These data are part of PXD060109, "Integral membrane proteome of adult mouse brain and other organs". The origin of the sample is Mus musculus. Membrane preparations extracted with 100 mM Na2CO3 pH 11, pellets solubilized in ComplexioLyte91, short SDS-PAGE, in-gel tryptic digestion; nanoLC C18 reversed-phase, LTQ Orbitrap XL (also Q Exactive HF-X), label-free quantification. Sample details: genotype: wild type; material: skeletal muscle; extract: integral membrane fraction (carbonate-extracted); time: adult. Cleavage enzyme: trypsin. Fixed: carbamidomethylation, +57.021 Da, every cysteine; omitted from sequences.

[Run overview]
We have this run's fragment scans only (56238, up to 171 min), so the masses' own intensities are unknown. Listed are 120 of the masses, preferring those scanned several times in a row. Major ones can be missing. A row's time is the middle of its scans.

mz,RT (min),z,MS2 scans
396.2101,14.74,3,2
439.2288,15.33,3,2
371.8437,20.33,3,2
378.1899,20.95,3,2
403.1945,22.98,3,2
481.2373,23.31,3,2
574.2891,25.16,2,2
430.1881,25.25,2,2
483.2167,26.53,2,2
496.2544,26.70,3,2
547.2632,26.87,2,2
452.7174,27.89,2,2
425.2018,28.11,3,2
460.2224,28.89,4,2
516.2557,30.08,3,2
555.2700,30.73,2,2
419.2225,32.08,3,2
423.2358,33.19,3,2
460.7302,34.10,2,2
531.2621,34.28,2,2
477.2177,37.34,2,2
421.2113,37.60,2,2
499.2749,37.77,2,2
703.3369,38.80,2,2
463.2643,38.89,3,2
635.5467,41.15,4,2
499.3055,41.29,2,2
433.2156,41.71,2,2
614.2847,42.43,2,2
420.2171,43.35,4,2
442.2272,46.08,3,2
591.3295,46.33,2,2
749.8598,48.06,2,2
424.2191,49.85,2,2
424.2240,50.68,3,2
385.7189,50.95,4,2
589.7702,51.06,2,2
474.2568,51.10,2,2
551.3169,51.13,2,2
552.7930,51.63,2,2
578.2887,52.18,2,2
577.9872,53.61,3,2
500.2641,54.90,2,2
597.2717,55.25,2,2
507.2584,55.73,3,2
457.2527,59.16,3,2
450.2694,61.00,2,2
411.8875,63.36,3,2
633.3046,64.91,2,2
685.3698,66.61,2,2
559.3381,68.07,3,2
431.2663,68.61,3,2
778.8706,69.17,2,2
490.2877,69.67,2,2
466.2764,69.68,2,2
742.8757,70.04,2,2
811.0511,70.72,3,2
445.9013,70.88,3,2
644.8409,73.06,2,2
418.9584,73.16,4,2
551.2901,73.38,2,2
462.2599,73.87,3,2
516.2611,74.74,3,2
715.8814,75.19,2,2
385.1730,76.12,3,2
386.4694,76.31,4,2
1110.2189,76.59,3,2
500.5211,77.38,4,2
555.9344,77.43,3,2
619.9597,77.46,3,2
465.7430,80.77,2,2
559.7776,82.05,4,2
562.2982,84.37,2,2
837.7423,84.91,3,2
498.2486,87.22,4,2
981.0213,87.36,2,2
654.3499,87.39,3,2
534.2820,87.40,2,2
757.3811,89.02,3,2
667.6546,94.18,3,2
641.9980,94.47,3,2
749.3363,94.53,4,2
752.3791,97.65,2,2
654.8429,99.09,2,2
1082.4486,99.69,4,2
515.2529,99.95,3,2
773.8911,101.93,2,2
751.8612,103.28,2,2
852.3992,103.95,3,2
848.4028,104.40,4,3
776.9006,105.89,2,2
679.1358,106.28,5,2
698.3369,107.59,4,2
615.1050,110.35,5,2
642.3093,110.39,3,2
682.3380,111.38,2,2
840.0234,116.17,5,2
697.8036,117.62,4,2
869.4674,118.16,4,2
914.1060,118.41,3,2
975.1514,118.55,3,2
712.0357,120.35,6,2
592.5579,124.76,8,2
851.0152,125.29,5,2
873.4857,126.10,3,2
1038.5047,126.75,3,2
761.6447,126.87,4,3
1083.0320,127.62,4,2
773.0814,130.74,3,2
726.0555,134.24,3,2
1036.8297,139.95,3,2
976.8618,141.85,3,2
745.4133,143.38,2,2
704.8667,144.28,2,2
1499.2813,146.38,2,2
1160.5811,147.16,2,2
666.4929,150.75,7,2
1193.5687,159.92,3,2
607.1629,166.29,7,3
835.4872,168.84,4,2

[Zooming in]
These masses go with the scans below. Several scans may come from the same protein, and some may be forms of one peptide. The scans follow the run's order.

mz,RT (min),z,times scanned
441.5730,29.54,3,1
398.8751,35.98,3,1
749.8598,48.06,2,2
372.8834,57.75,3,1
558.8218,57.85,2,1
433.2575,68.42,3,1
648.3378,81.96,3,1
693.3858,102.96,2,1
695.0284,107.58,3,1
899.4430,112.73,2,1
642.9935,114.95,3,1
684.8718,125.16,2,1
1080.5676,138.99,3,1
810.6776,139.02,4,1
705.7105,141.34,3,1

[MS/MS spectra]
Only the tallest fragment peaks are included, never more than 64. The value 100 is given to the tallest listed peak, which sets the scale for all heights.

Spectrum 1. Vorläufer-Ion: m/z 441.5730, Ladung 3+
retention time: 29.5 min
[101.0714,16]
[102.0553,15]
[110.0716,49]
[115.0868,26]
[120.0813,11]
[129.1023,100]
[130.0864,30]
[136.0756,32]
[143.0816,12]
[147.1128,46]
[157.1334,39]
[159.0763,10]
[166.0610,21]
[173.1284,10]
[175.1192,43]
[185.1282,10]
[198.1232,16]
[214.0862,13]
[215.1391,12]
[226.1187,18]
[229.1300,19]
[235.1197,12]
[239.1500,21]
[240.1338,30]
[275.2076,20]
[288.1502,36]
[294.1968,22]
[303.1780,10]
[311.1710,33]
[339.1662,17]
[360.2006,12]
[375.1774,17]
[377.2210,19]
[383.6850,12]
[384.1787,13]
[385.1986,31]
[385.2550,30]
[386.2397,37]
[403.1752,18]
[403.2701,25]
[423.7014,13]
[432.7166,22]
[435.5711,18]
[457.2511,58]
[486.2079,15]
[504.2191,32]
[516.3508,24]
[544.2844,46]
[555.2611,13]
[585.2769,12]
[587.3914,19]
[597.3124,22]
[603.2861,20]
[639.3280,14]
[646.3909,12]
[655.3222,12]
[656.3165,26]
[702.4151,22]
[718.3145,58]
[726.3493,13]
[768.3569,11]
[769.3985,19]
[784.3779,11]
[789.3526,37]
Hits:
* EGPHTVDAIQKK, probability 99%
Annotated peaks:
y1	147.1128
y2	275.2076
y3	403.2701
y4	516.3508
y5	587.3914
y5 2+	294.1968
y6	702.4151
y1-H2O	129.1023
y1-NH3	130.0864
y3-H2O	385.2550
y3-NH3	386.2397
b4-H2O	403.1752
b5-H2O	504.2191
b6-H2O	603.2861
b7-H2O	718.3145
b8-H2O	789.3526
a1	102.0553
a2	159.0763
prec-H2O 3+	435.5711
immonium Q	101.0714
immonium H	110.0716

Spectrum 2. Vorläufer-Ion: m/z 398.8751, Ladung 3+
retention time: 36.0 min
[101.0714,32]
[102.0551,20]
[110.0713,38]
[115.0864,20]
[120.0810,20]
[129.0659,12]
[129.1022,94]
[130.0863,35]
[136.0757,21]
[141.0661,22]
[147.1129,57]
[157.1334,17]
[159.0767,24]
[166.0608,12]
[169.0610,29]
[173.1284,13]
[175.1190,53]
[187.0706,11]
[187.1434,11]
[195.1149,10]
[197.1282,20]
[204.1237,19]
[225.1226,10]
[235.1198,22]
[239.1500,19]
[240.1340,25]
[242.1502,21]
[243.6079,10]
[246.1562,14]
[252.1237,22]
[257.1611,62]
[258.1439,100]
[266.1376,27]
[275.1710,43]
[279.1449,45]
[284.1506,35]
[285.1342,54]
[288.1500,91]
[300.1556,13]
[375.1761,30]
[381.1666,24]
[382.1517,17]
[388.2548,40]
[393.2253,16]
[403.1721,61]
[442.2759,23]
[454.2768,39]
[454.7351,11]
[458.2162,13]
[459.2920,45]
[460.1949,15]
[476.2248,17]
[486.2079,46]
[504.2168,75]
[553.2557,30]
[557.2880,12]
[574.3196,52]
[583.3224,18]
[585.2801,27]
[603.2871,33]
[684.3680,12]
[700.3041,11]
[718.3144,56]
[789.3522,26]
Relative to scan 1, the neutral mass is about 128.09 Da lighter. The peaks in common include scan 1's y1. Moved by the same mass: scan 1's y3 to 275.1710 (y2 here), y4 to 388.2548 (y3 here), y5 to 459.2920 (y4 here), y6 to 574.3196 (y5 here).
Hits:
* EGPHTVDAIQK, probability 99%
Annotated peaks:
y1	147.1129
y2	275.1710
y3	388.2548
y4	459.2920
y5	574.3196
b2	187.0706
y1-H2O	129.1022
y1-NH3	130.0863
y2-H2O	257.1611
y2-NH3	258.1439
y5-NH3	557.2880
b2-H2O	169.0610
b4-H2O	403.1721
b5-H2O	504.2168
b6-H2O	603.2871
b7-H2O	718.3144
b8-H2O	789.3522
a1	102.0551
a2	159.0767
int(PH)	235.1198
int(IQ)	242.1502
int(DAI)	300.1556
immonium Q	101.0714
immonium H	110.0713

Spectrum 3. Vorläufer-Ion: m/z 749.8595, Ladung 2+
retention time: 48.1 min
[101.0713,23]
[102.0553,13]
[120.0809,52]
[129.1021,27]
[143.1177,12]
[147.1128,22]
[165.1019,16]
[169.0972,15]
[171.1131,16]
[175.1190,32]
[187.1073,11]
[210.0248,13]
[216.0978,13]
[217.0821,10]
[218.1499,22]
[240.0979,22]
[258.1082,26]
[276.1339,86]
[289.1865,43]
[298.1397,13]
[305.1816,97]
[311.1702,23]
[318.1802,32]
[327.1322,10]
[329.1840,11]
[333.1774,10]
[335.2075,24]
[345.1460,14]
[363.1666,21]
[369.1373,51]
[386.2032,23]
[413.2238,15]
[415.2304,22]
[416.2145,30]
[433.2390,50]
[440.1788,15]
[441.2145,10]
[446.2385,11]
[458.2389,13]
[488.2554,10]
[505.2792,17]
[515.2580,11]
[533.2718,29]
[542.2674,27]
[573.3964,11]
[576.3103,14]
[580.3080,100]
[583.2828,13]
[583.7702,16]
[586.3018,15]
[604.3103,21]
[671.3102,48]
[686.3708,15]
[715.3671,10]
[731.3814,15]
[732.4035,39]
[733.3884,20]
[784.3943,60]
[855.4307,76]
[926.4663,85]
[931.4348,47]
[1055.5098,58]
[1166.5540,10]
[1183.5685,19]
Hits:
* VSEQEAALEETHR, probability 99%
Annotated peaks:
y1	175.1190
y3	413.2238
y4	542.2674
y5	671.3102
y6	784.3943
y7	855.4307
y8	926.4663
y9	1055.5098
y10	1183.5685
b2	187.1073
y10-H2O 2+	583.2828
y10-NH3 2+	583.7702
b2-H2O	169.0972
b3-H2O	298.1397
immonium Q	101.0713
immonium E	102.0553

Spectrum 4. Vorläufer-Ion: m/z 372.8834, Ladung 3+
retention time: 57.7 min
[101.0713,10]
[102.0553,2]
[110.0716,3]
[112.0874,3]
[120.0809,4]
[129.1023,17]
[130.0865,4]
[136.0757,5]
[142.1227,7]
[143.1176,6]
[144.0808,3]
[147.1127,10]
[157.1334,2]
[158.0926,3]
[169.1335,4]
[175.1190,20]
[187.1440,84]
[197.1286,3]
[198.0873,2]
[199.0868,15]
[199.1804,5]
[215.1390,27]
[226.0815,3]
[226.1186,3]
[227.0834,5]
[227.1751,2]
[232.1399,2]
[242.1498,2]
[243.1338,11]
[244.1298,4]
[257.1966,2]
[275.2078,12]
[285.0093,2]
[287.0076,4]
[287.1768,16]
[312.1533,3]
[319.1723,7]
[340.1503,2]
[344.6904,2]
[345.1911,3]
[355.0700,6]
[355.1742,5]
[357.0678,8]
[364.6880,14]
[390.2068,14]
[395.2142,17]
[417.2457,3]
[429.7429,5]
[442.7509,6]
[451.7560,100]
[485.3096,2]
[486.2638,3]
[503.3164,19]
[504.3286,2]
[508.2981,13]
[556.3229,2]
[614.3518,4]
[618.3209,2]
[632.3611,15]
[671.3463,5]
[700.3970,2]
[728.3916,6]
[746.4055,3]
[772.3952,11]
Hits:
* TIITDRIER, probability 99%
Annotated peaks:
y1	175.1190
y3	417.2457
y4 2+	287.1768
y5 2+	344.6904
y6 2+	395.2142
y7 2+	451.7560
y8 2+	508.2981
b2	215.1390
b6	700.3970
y1-NH3	158.0926
y4-NH3	556.3229
y5-NH3	671.3463
y6-NH3	772.3952
y7-H2O 2+	442.7509
b2-H2O	197.1286
a2	187.1440
int(II-CO)	199.1804
int(II)	227.1751
int(IE)	243.1338
int(ITDR)	486.2638
immonium E	102.0553
immonium R-NH3	112.0874

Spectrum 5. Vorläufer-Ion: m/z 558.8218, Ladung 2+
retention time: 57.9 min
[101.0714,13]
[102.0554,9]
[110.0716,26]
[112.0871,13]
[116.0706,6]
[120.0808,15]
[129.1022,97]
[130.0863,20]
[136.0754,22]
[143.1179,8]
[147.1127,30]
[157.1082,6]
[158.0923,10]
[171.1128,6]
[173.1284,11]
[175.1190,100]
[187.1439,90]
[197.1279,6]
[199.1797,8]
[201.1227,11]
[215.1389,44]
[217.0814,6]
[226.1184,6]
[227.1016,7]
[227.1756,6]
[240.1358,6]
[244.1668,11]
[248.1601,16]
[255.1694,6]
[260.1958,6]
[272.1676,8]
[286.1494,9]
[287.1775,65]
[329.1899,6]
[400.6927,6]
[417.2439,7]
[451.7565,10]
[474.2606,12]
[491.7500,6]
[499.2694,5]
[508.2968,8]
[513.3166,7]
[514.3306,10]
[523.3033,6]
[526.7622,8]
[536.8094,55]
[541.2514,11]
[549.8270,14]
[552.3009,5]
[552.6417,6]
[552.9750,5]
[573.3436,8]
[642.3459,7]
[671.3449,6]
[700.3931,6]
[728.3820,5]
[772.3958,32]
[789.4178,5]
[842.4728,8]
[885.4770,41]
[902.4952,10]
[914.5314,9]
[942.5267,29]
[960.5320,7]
The same neutral mass as scan 4, in a different charge state and at about the same time. The peaks in common include scan 4's b2, b6, y1, y3, y4 2+, y7 2+ and y8 2+.
Hits:
* TIITDRIER, probability 99%
Annotated peaks:
y1	175.1190
y3	417.2439
y4	573.3436
y4 2+	287.1775
y6	789.4178
y7	902.4952
y7 2+	451.7565
y8 2+	508.2968
b2	215.1389
b6	700.3931
b8	942.5267
y1-H2O	157.1082
y1-NH3	158.0923
y2-H2O	286.1494
y5-NH3	671.3449
y6-NH3	772.3958
y7-NH3	885.4770
b2-H2O	197.1279
a2	187.1439
a8	914.5314
prec-H2O 2+	549.8270
int(II-CO)	199.1797
int(TD)	217.0814
int(II)	227.1756
immonium E	102.0554
immonium R-NH3	112.0871

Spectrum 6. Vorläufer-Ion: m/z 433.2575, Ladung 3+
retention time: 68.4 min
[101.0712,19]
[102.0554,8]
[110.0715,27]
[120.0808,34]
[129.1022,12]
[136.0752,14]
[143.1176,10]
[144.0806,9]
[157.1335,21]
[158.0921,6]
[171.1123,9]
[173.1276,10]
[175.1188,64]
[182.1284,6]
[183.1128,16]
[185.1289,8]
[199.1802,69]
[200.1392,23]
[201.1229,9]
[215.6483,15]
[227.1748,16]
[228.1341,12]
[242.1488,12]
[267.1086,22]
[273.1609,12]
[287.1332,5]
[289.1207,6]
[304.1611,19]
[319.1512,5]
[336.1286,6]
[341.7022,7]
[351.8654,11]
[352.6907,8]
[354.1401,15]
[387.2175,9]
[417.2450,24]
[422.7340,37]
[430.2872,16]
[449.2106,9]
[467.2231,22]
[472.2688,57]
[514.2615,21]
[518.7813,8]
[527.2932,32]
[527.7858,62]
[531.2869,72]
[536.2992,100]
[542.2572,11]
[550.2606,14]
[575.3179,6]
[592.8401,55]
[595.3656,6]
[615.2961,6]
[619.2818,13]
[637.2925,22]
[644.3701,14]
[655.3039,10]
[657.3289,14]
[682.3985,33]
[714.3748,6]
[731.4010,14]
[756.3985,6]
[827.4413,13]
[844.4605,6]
Hits:
* LLQVAVEDRVR, probability 99%
Annotated peaks:
y1	175.1188
y3	430.2872
y3 2+	215.6483
y4 2+	273.1609
y6 2+	387.2175
y7	844.4605
y7 2+	422.7340
y8 2+	472.2688
y9 2+	536.2992
y10 2+	592.8401
b2	227.1748
y1-NH3	158.0921
y5-NH3	657.3289
y6-NH3	756.3985
y7-NH3	827.4413
y9-H2O 2+	527.2932
y9-NH3 2+	527.7858
a2	199.1802
int(VA-CO)	143.1176
int(VA)	171.1123
int(QV-CO)	200.1392
int(QV)	228.1341
int(LQ)	242.1488
immonium Q	101.0712
immonium E	102.0554
Likely also present: HESLTSLNLER, 3+, precursor 433.56. Ions: b2 267.1086, y2 304.1611, b3 354.1401, y3 417.2450, b4 467.2231, y4 531.2869, y5 644.3701, b6 655.3039, y6 731.4010

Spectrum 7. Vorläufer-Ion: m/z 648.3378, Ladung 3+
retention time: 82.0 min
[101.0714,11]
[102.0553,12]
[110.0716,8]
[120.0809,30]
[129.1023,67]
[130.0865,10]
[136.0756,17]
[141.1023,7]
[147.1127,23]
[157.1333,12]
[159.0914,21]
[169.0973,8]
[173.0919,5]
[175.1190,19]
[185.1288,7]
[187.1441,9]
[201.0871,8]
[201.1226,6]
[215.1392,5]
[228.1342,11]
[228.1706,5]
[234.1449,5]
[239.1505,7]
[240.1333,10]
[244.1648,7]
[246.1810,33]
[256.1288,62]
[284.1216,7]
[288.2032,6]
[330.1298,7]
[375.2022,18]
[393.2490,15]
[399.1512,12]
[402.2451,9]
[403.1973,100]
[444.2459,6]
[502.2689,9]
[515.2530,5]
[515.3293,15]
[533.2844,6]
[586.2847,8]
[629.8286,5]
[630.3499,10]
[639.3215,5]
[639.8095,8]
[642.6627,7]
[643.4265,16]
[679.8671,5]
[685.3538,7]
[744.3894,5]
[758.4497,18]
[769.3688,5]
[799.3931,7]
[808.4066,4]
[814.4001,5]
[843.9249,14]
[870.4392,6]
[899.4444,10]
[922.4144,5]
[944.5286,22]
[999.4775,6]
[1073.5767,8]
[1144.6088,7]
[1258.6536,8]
Hits:
* KQAEEVNAEWDKLNLR, probability 99%
Annotated peaks:
y1	175.1190
y2	288.2032
y3	402.2451
y4	515.3293
y5	643.4265
y6	758.4497
y7	944.5286
y8	1073.5767
y9	1144.6088
y10	1258.6536
y10 2+	629.8286
y13 2+	808.4066
y14 2+	843.9249
b5	586.2847
b6	685.3538
b7	799.3931
b8	870.4392
b9	999.4775
y15-NH3 2+	899.4444
b2-H2O	239.1505
b2-NH3	240.1333
b2-H2O 2+	120.0809
prec-NH3 3+	642.6627
int(AEE)	330.1298
immonium Q	101.0714
immonium E	102.0553
immonium W	159.0914

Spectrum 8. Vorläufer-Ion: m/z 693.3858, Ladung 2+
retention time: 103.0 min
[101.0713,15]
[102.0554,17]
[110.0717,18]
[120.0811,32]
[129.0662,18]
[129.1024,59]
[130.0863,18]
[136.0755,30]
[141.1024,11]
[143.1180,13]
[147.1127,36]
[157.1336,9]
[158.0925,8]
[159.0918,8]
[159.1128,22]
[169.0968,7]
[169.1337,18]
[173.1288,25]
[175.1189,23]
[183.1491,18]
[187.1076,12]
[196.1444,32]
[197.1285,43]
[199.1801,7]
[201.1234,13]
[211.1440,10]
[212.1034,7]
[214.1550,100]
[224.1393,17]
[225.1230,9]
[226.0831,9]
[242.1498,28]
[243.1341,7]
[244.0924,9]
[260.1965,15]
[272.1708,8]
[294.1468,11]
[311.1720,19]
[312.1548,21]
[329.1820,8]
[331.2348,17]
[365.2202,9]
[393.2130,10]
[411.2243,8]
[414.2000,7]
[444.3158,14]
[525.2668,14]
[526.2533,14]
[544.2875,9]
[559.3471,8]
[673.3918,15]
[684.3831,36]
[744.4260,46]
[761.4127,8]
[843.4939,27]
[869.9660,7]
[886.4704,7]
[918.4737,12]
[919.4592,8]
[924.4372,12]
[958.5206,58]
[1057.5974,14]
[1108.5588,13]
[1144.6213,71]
Hits:
* QISVDVANDLALK, probability 99%
Annotated peaks:
y1	147.1127
y2	260.1965
y3	331.2348
y4	444.3158
y5	559.3471
y6	673.3918
y7	744.4260
y8	843.4939
y9	958.5206
y10	1057.5974
y11	1144.6213
b2	242.1498
b3	329.1820
y1-H2O	129.1024
y1-NH3	130.0863
b2-H2O	224.1393
b2-NH3	225.1230
b3-H2O	311.1720
b3-NH3	312.1548
b4-NH3	411.2243
b5-H2O	525.2668
b5-NH3	526.2533
b9-H2O	924.4372
b11-H2O	1108.5588
a1	101.0713
a2	214.1550
prec-H2O 2+	684.3831
int(SV-CO)	159.1128
int(SV-H2O)	169.0968
int(IS-CO)	173.1288
int(SV)	187.1076
int(IS)	201.1234
int(ANDL)	414.2000

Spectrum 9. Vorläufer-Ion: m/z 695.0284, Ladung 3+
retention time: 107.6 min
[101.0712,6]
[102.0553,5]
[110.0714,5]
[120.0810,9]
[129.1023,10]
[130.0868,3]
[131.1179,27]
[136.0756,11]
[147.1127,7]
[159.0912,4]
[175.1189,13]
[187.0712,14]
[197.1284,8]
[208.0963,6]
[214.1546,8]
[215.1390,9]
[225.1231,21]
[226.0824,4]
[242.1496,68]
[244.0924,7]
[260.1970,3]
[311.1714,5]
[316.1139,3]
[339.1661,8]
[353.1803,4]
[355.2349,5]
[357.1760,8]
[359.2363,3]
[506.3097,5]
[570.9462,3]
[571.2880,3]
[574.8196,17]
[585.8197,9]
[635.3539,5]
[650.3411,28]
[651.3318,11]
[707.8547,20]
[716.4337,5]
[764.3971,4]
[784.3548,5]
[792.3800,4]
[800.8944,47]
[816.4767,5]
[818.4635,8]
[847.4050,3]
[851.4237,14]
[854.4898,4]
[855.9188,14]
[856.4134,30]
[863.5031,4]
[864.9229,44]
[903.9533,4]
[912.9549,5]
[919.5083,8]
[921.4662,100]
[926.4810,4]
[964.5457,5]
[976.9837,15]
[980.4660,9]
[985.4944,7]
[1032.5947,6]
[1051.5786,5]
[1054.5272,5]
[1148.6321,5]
Hits:
* IQIQWDEVQEQLQNRR, probability 99%
Annotated peaks:
y1	175.1189
y9 2+	585.8197
y10 2+	650.3411
y11 2+	707.8547
y12 2+	800.8944
y13 2+	864.9229
y14 2+	921.4662
y15 2+	985.4944
b2	242.1496
b3	355.2349
y7-NH3	926.4810
y12-NH3 2+	792.3800
y13-H2O 2+	855.9188
y13-NH3 2+	856.4134
y14-NH3 2+	912.9549
y15-NH3 2+	976.9837
b2-NH3	225.1231
a2	214.1546
int(EVQ-H2O)	339.1661
int(EVQ)	357.1760
immonium Q	101.0712
immonium E	102.0553
immonium W	159.0912
Likely also present: ELPSTFGQLSALK, 2+, precursor 695.88. Ions: y1 147.1127, y2 260.1970, y7 716.4337, y8 863.5031, y9 964.5457, y10 1051.5786, y11 1148.6321

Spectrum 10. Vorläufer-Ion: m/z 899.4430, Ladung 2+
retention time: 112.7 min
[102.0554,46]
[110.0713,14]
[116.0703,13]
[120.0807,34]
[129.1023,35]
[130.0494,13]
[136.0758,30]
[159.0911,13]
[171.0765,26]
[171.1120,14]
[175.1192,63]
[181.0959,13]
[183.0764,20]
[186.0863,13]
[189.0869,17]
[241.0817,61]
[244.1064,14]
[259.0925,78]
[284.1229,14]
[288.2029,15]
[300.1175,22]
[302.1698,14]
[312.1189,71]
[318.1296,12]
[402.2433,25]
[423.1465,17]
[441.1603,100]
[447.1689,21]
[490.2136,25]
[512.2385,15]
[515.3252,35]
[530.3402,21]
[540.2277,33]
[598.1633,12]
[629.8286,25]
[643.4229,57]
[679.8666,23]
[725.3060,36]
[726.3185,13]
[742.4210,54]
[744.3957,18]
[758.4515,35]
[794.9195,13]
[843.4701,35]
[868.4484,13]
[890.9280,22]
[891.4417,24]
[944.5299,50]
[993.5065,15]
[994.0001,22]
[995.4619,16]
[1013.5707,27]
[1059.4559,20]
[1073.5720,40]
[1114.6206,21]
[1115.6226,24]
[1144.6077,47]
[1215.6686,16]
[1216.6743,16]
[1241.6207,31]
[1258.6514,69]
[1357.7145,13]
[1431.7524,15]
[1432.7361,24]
Relative to scan 7, this peptide measures about 145.12 Da lighter. The peaks in common include scan 7's y4, y5, y6, y7, y8, y9, y10 and y10 2+. Moved by the same mass: scan 7's b5 to 441.1603 (b4 here), b6 to 540.2277 (b5 here), b8 to 725.3060 (b7 here).
Hits:
* (pyro)-QAEEVNAEWDKLNLR, probability 99%
Annotated peaks:
y1	175.1192
y2	288.2029
y3	402.2433
y4	515.3252
y5	643.4229
y6	758.4515
y7	944.5299
y8	1073.5720
y9	1144.6077
y10	1258.6514
y10 2+	629.8286
y11	1357.7145
b2	183.0764
b3	312.1189
b4	441.1603
b5	540.2277
b7	725.3060
y10-NH3	1241.6207
b4-H2O	423.1465
a3	284.1229
prec-NH3 2+	890.9280
int(NA)	186.0863
int(EE-H2O)	241.0817
int(EE)	259.0925
immonium E	102.0554
immonium W	159.0911

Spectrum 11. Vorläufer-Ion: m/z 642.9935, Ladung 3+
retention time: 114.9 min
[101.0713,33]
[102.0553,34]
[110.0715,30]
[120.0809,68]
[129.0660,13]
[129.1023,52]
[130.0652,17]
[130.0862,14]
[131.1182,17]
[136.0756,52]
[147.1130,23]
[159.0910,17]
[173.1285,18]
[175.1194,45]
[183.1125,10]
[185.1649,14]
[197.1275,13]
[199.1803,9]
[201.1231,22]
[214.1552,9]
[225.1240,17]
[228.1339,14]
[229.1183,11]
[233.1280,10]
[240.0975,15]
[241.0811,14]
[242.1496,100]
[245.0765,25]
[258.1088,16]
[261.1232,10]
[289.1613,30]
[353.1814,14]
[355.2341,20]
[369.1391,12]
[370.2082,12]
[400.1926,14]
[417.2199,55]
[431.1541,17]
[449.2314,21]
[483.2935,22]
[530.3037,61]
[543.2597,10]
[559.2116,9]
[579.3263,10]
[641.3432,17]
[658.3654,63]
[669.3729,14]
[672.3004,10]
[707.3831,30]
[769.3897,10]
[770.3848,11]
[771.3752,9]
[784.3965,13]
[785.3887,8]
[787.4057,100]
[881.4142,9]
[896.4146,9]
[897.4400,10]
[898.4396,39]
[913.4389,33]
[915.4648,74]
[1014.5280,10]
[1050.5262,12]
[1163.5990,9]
Compared with scan 9, the neutral mass is about 156.10 Da lighter. Shared peaks include scan 9's b2, b3 and y1.
Hits:
* IQIQWDEVQEQLQNR, probability 99%
Annotated peaks:
y1	175.1194
y2	289.1613
y3	417.2199
y4	530.3037
y5	658.3654
y6	787.4057
y7	915.4648
y8	1014.5280
b2	242.1496
b3	355.2341
b4	483.2935
b5	669.3729
b6	784.3965
b7	913.4389
y3-NH3	400.1926
y5-NH3	641.3432
y6-H2O	769.3897
y6-NH3	770.3848
y7-NH3	898.4396
y7-H2O 2+	449.2314
b2-NH3	225.1240
b7-NH3	896.4146
a2	214.1552
int(EV-CO)	201.1231
int(VQ)	228.1339
int(EV)	229.1183
int(QE-H2O)	240.0975
int(DE)	245.0765
int(QE)	258.1088
int(QIQ)	370.2082
int(WDE)	431.1541
int(IQWD)	543.2597
int(QWDE)	559.2116
immonium Q	101.0713
immonium E	102.0553
immonium W	159.0910

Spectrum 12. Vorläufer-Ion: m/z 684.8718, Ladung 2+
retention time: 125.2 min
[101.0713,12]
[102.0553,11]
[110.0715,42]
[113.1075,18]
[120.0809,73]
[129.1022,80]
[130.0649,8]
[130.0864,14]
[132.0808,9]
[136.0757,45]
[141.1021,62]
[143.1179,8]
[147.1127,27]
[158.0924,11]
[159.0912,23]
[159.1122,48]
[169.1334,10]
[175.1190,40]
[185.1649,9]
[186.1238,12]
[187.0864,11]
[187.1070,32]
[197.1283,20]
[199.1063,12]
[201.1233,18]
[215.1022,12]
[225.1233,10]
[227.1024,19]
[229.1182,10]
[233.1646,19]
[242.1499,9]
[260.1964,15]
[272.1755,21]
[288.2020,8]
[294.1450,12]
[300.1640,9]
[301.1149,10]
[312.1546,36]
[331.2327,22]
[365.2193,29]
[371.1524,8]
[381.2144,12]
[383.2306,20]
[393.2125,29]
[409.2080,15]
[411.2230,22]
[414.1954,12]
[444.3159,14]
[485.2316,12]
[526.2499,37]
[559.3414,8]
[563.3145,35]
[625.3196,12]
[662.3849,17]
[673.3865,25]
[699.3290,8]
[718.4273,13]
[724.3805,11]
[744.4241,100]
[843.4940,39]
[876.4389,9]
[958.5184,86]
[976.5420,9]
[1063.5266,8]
Against scan 8, the neutral mass is about 17.03 Da lighter. Shared peaks include scan 8's y2, y3, y4, y5, y6, y7, y8 and y9. Shifted by that mass: that scan's b2 to 225.1233, b3 to 312.1546.
Hits:
* (pyro)-QISVDVANDLALK, probability 99%
Annotated peaks:
y1	147.1127
y2	260.1964
y3	331.2327
y4	444.3159
y5	559.3414
y6	673.3865
y7	744.4241
y8	843.4940
y9	958.5184
b2	225.1233
b3	312.1546
b4	411.2230
b5	526.2499
b6	625.3196
y1-H2O	129.1022
y1-NH3	130.0864
b3-H2O	294.1450
b4-H2O	393.2125
a2	197.1283
a4	383.2306
int(AND)	301.1149
int(ANDL)	414.1954
immonium Q	101.0713

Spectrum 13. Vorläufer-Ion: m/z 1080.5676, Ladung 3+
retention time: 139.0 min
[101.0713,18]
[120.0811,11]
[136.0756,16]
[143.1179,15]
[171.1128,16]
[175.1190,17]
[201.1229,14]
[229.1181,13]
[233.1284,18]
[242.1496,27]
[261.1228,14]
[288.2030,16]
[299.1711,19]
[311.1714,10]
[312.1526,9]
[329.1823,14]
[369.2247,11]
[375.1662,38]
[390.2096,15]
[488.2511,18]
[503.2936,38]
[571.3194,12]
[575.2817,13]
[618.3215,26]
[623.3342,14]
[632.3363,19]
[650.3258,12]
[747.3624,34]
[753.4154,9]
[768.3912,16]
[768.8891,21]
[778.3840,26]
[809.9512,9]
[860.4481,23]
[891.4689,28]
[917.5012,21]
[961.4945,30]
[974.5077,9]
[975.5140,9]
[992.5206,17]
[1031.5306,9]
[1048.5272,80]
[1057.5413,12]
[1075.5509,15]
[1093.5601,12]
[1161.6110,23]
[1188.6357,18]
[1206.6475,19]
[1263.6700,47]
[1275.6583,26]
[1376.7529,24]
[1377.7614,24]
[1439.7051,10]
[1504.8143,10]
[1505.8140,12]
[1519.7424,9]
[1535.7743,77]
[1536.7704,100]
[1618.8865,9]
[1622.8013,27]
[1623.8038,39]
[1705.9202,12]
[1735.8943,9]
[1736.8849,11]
Hits:
* VNDLAHQLTTLGIQLSPYNLSTLEDLNTR, probability 99%
Annotated peaks:
y1	175.1190
y3	390.2096
y4	503.2936
y5	618.3215
y6	747.3624
y7	860.4481
y8	961.4945
y9	1048.5272
y10	1161.6110
y11	1275.6583
y13	1535.7743
y13 2+	768.3912
y14	1622.8013
y15	1735.8943
b6	650.3258
b7	778.3840
b8	891.4689
b9	992.5206
b10	1093.5601
b11	1206.6475
b12	1263.6700
b12 2+	632.3363
b13	1376.7529
b14	1504.8143
b9-H2O	974.5077
b9-NH3 2+	488.2511
b10-H2O	1075.5509
b11-H2O	1188.6357
b12-H2O 2+	623.3342
b19-NH3 2+	1031.5306
int(LG-CO)	143.1179
int(LG)	171.1128
int(LS)	201.1229
int(DL)	229.1181
int(PY-CO)	233.1284
int(QL)	242.1496
int(PY)	261.1228
int(GIQ)	299.1711
int(QLS-H2O)	311.1714
int(QLS)	329.1823
int(PYN)	375.1662
int(PYNLS)	575.2817
immonium Q	101.0713
immonium Y	136.0756
y13 2+ 13C	768.8891
b9-H2O 13C	975.5140
b13 13C	1377.7614
b14 13C	1505.8140
y13 13C	1536.7704
y14 13C	1623.8038
y15 13C	1736.8849

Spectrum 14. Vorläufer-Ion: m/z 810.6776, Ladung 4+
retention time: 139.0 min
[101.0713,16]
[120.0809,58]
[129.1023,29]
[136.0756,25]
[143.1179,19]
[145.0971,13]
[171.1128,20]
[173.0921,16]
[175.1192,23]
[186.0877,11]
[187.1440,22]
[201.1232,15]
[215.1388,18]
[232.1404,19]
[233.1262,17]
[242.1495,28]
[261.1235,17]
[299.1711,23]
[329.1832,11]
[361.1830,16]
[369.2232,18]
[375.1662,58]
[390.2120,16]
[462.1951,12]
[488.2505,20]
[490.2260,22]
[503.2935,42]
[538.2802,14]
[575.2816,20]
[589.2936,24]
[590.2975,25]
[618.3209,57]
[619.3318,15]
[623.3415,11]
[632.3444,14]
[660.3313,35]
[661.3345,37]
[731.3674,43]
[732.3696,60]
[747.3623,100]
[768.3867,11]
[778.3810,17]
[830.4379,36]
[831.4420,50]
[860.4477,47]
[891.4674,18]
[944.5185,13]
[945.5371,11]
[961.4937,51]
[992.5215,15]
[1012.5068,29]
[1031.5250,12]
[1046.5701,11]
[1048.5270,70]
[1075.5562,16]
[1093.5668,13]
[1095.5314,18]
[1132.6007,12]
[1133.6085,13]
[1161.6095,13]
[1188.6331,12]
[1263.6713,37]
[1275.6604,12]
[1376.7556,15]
The same neutral mass as scan 13, at another charge and at about the same time. The peaks in common include that scan's y5, y6, y7, y8, y9, y10, y11 and y13 2+.
Hits:
* VNDLAHQLTTLGIQLSPYNLSTLEDLNTR, probability 99%
Annotated peaks:
y1	175.1192
y3	390.2120
y4	503.2935
y5	618.3209
y6	747.3623
y7	860.4477
y8	961.4937
y9	1048.5270
y10	1161.6095
y11	1275.6604
y13 2+	768.3867
b7	778.3810
b8	891.4674
b9	992.5215
b10	1093.5668
b12	1263.6713
b12 2+	632.3444
b13	1376.7556
b9-NH3 2+	488.2505
b10-H2O	1075.5562
b10-H2O 2+	538.2802
b11-H2O	1188.6331
b19-NH3 2+	1031.5250
int(LG-CO)	143.1179
int(LG)	171.1128
int(LT-CO)	187.1440
int(LS)	201.1232
int(LT)	215.1388
int(PY-CO)	233.1262
int(QL)	242.1495
int(PY)	261.1235
int(GIQ)	299.1711
int(QLS)	329.1832
int(PYN)	375.1662
int(SPYN)	462.1951
int(PYNLS)	575.2816
immonium Q	101.0713
immonium Y	136.0756

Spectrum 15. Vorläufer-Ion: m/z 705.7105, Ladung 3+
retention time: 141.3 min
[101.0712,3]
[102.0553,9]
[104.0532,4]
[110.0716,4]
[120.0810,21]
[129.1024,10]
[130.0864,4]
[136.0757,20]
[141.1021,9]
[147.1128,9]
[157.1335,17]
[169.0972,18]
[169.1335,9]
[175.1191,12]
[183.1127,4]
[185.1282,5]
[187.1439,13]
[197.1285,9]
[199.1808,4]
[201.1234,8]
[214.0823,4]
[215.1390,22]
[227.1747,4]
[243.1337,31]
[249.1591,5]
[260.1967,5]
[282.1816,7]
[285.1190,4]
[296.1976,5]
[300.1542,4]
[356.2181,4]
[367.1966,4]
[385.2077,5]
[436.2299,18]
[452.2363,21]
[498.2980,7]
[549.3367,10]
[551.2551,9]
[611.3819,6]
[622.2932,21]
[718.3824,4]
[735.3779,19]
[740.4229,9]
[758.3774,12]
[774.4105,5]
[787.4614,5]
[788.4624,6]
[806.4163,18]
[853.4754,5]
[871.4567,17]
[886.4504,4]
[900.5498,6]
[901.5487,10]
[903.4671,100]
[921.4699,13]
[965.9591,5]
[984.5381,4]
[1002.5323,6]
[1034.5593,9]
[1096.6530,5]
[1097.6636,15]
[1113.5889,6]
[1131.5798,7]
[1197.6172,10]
Hits:
* LEMPSSLLLEVPALADFNR, probability 99%
Annotated peaks:
y1	175.1191
y3	436.2299
y4	551.2551
y5	622.2932
y6	735.3779
y7	806.4163
y8	903.4671
y8 2+	452.2363
y9	1002.5323
y10	1131.5798
b2	243.1337
b7	758.3774
b8	871.4567
b9	984.5381
b10	1113.5889
y8-NH3	886.4504
a2	215.1390
int(PA-CO)	141.1021
int(AL-CO)	157.1335
int(PA)	169.0972
int(VP-CO)	169.1335
int(SL-H2O)	183.1127
int(AL)	185.1282
int(VP)	197.1285
int(LL-CO)	199.1808
int(SL)	201.1234
int(LL)	227.1747
int(PAL)	282.1816
int(LAD)	300.1542
int(LLE)	356.2181
int(PSSL)	385.2077
immonium E	102.0553
immonium M	104.0532
immonium F	120.0810

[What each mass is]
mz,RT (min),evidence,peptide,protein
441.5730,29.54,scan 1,EGPHTVDAIQKK,Dmd
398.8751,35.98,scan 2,EGPHTVDAIQK,Dmd
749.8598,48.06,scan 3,VSEQEAALEETHR,Dmd
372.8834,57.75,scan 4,TIITDRIER,Dmd
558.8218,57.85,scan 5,TIITDRIER,Dmd
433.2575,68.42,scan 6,LLQVAVEDRVR,Dmd
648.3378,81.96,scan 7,KQAEEVNAEWDKLNLR,Dmd
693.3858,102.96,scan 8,QISVDVANDLALK,Dmd
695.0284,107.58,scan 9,IQIQWDEVQEQLQNRR,Dmd
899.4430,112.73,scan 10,(pyro)-QAEEVNAEWDKLNLR,Dmd
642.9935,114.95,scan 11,IQIQWDEVQEQLQNR,Dmd
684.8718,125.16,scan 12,(pyro)-QISVDVANDLALK,Dmd
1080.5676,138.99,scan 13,VNDLAHQLTTLGIQLSPYNLSTLEDLNTR,Dmd
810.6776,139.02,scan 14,VNDLAHQLTTLGIQLSPYNLSTLEDLNTR,Dmd
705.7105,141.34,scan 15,LEMPSSLLLEVPALADFNR,Dmd

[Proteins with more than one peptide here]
- Scans 1, 2, 3, 4, 5, 6, 7, 8, 9, 10, 11, 12, 13, 14 and 15: 12 peptides of Dystrophin (Dmd, P11531). These scans cover residues 2452-2470, 2541-2565, 2601-2612, 2627-2639, 2670-2682, 2899-2914, 2988-3016 and 3019-3029 of its 3678 residues.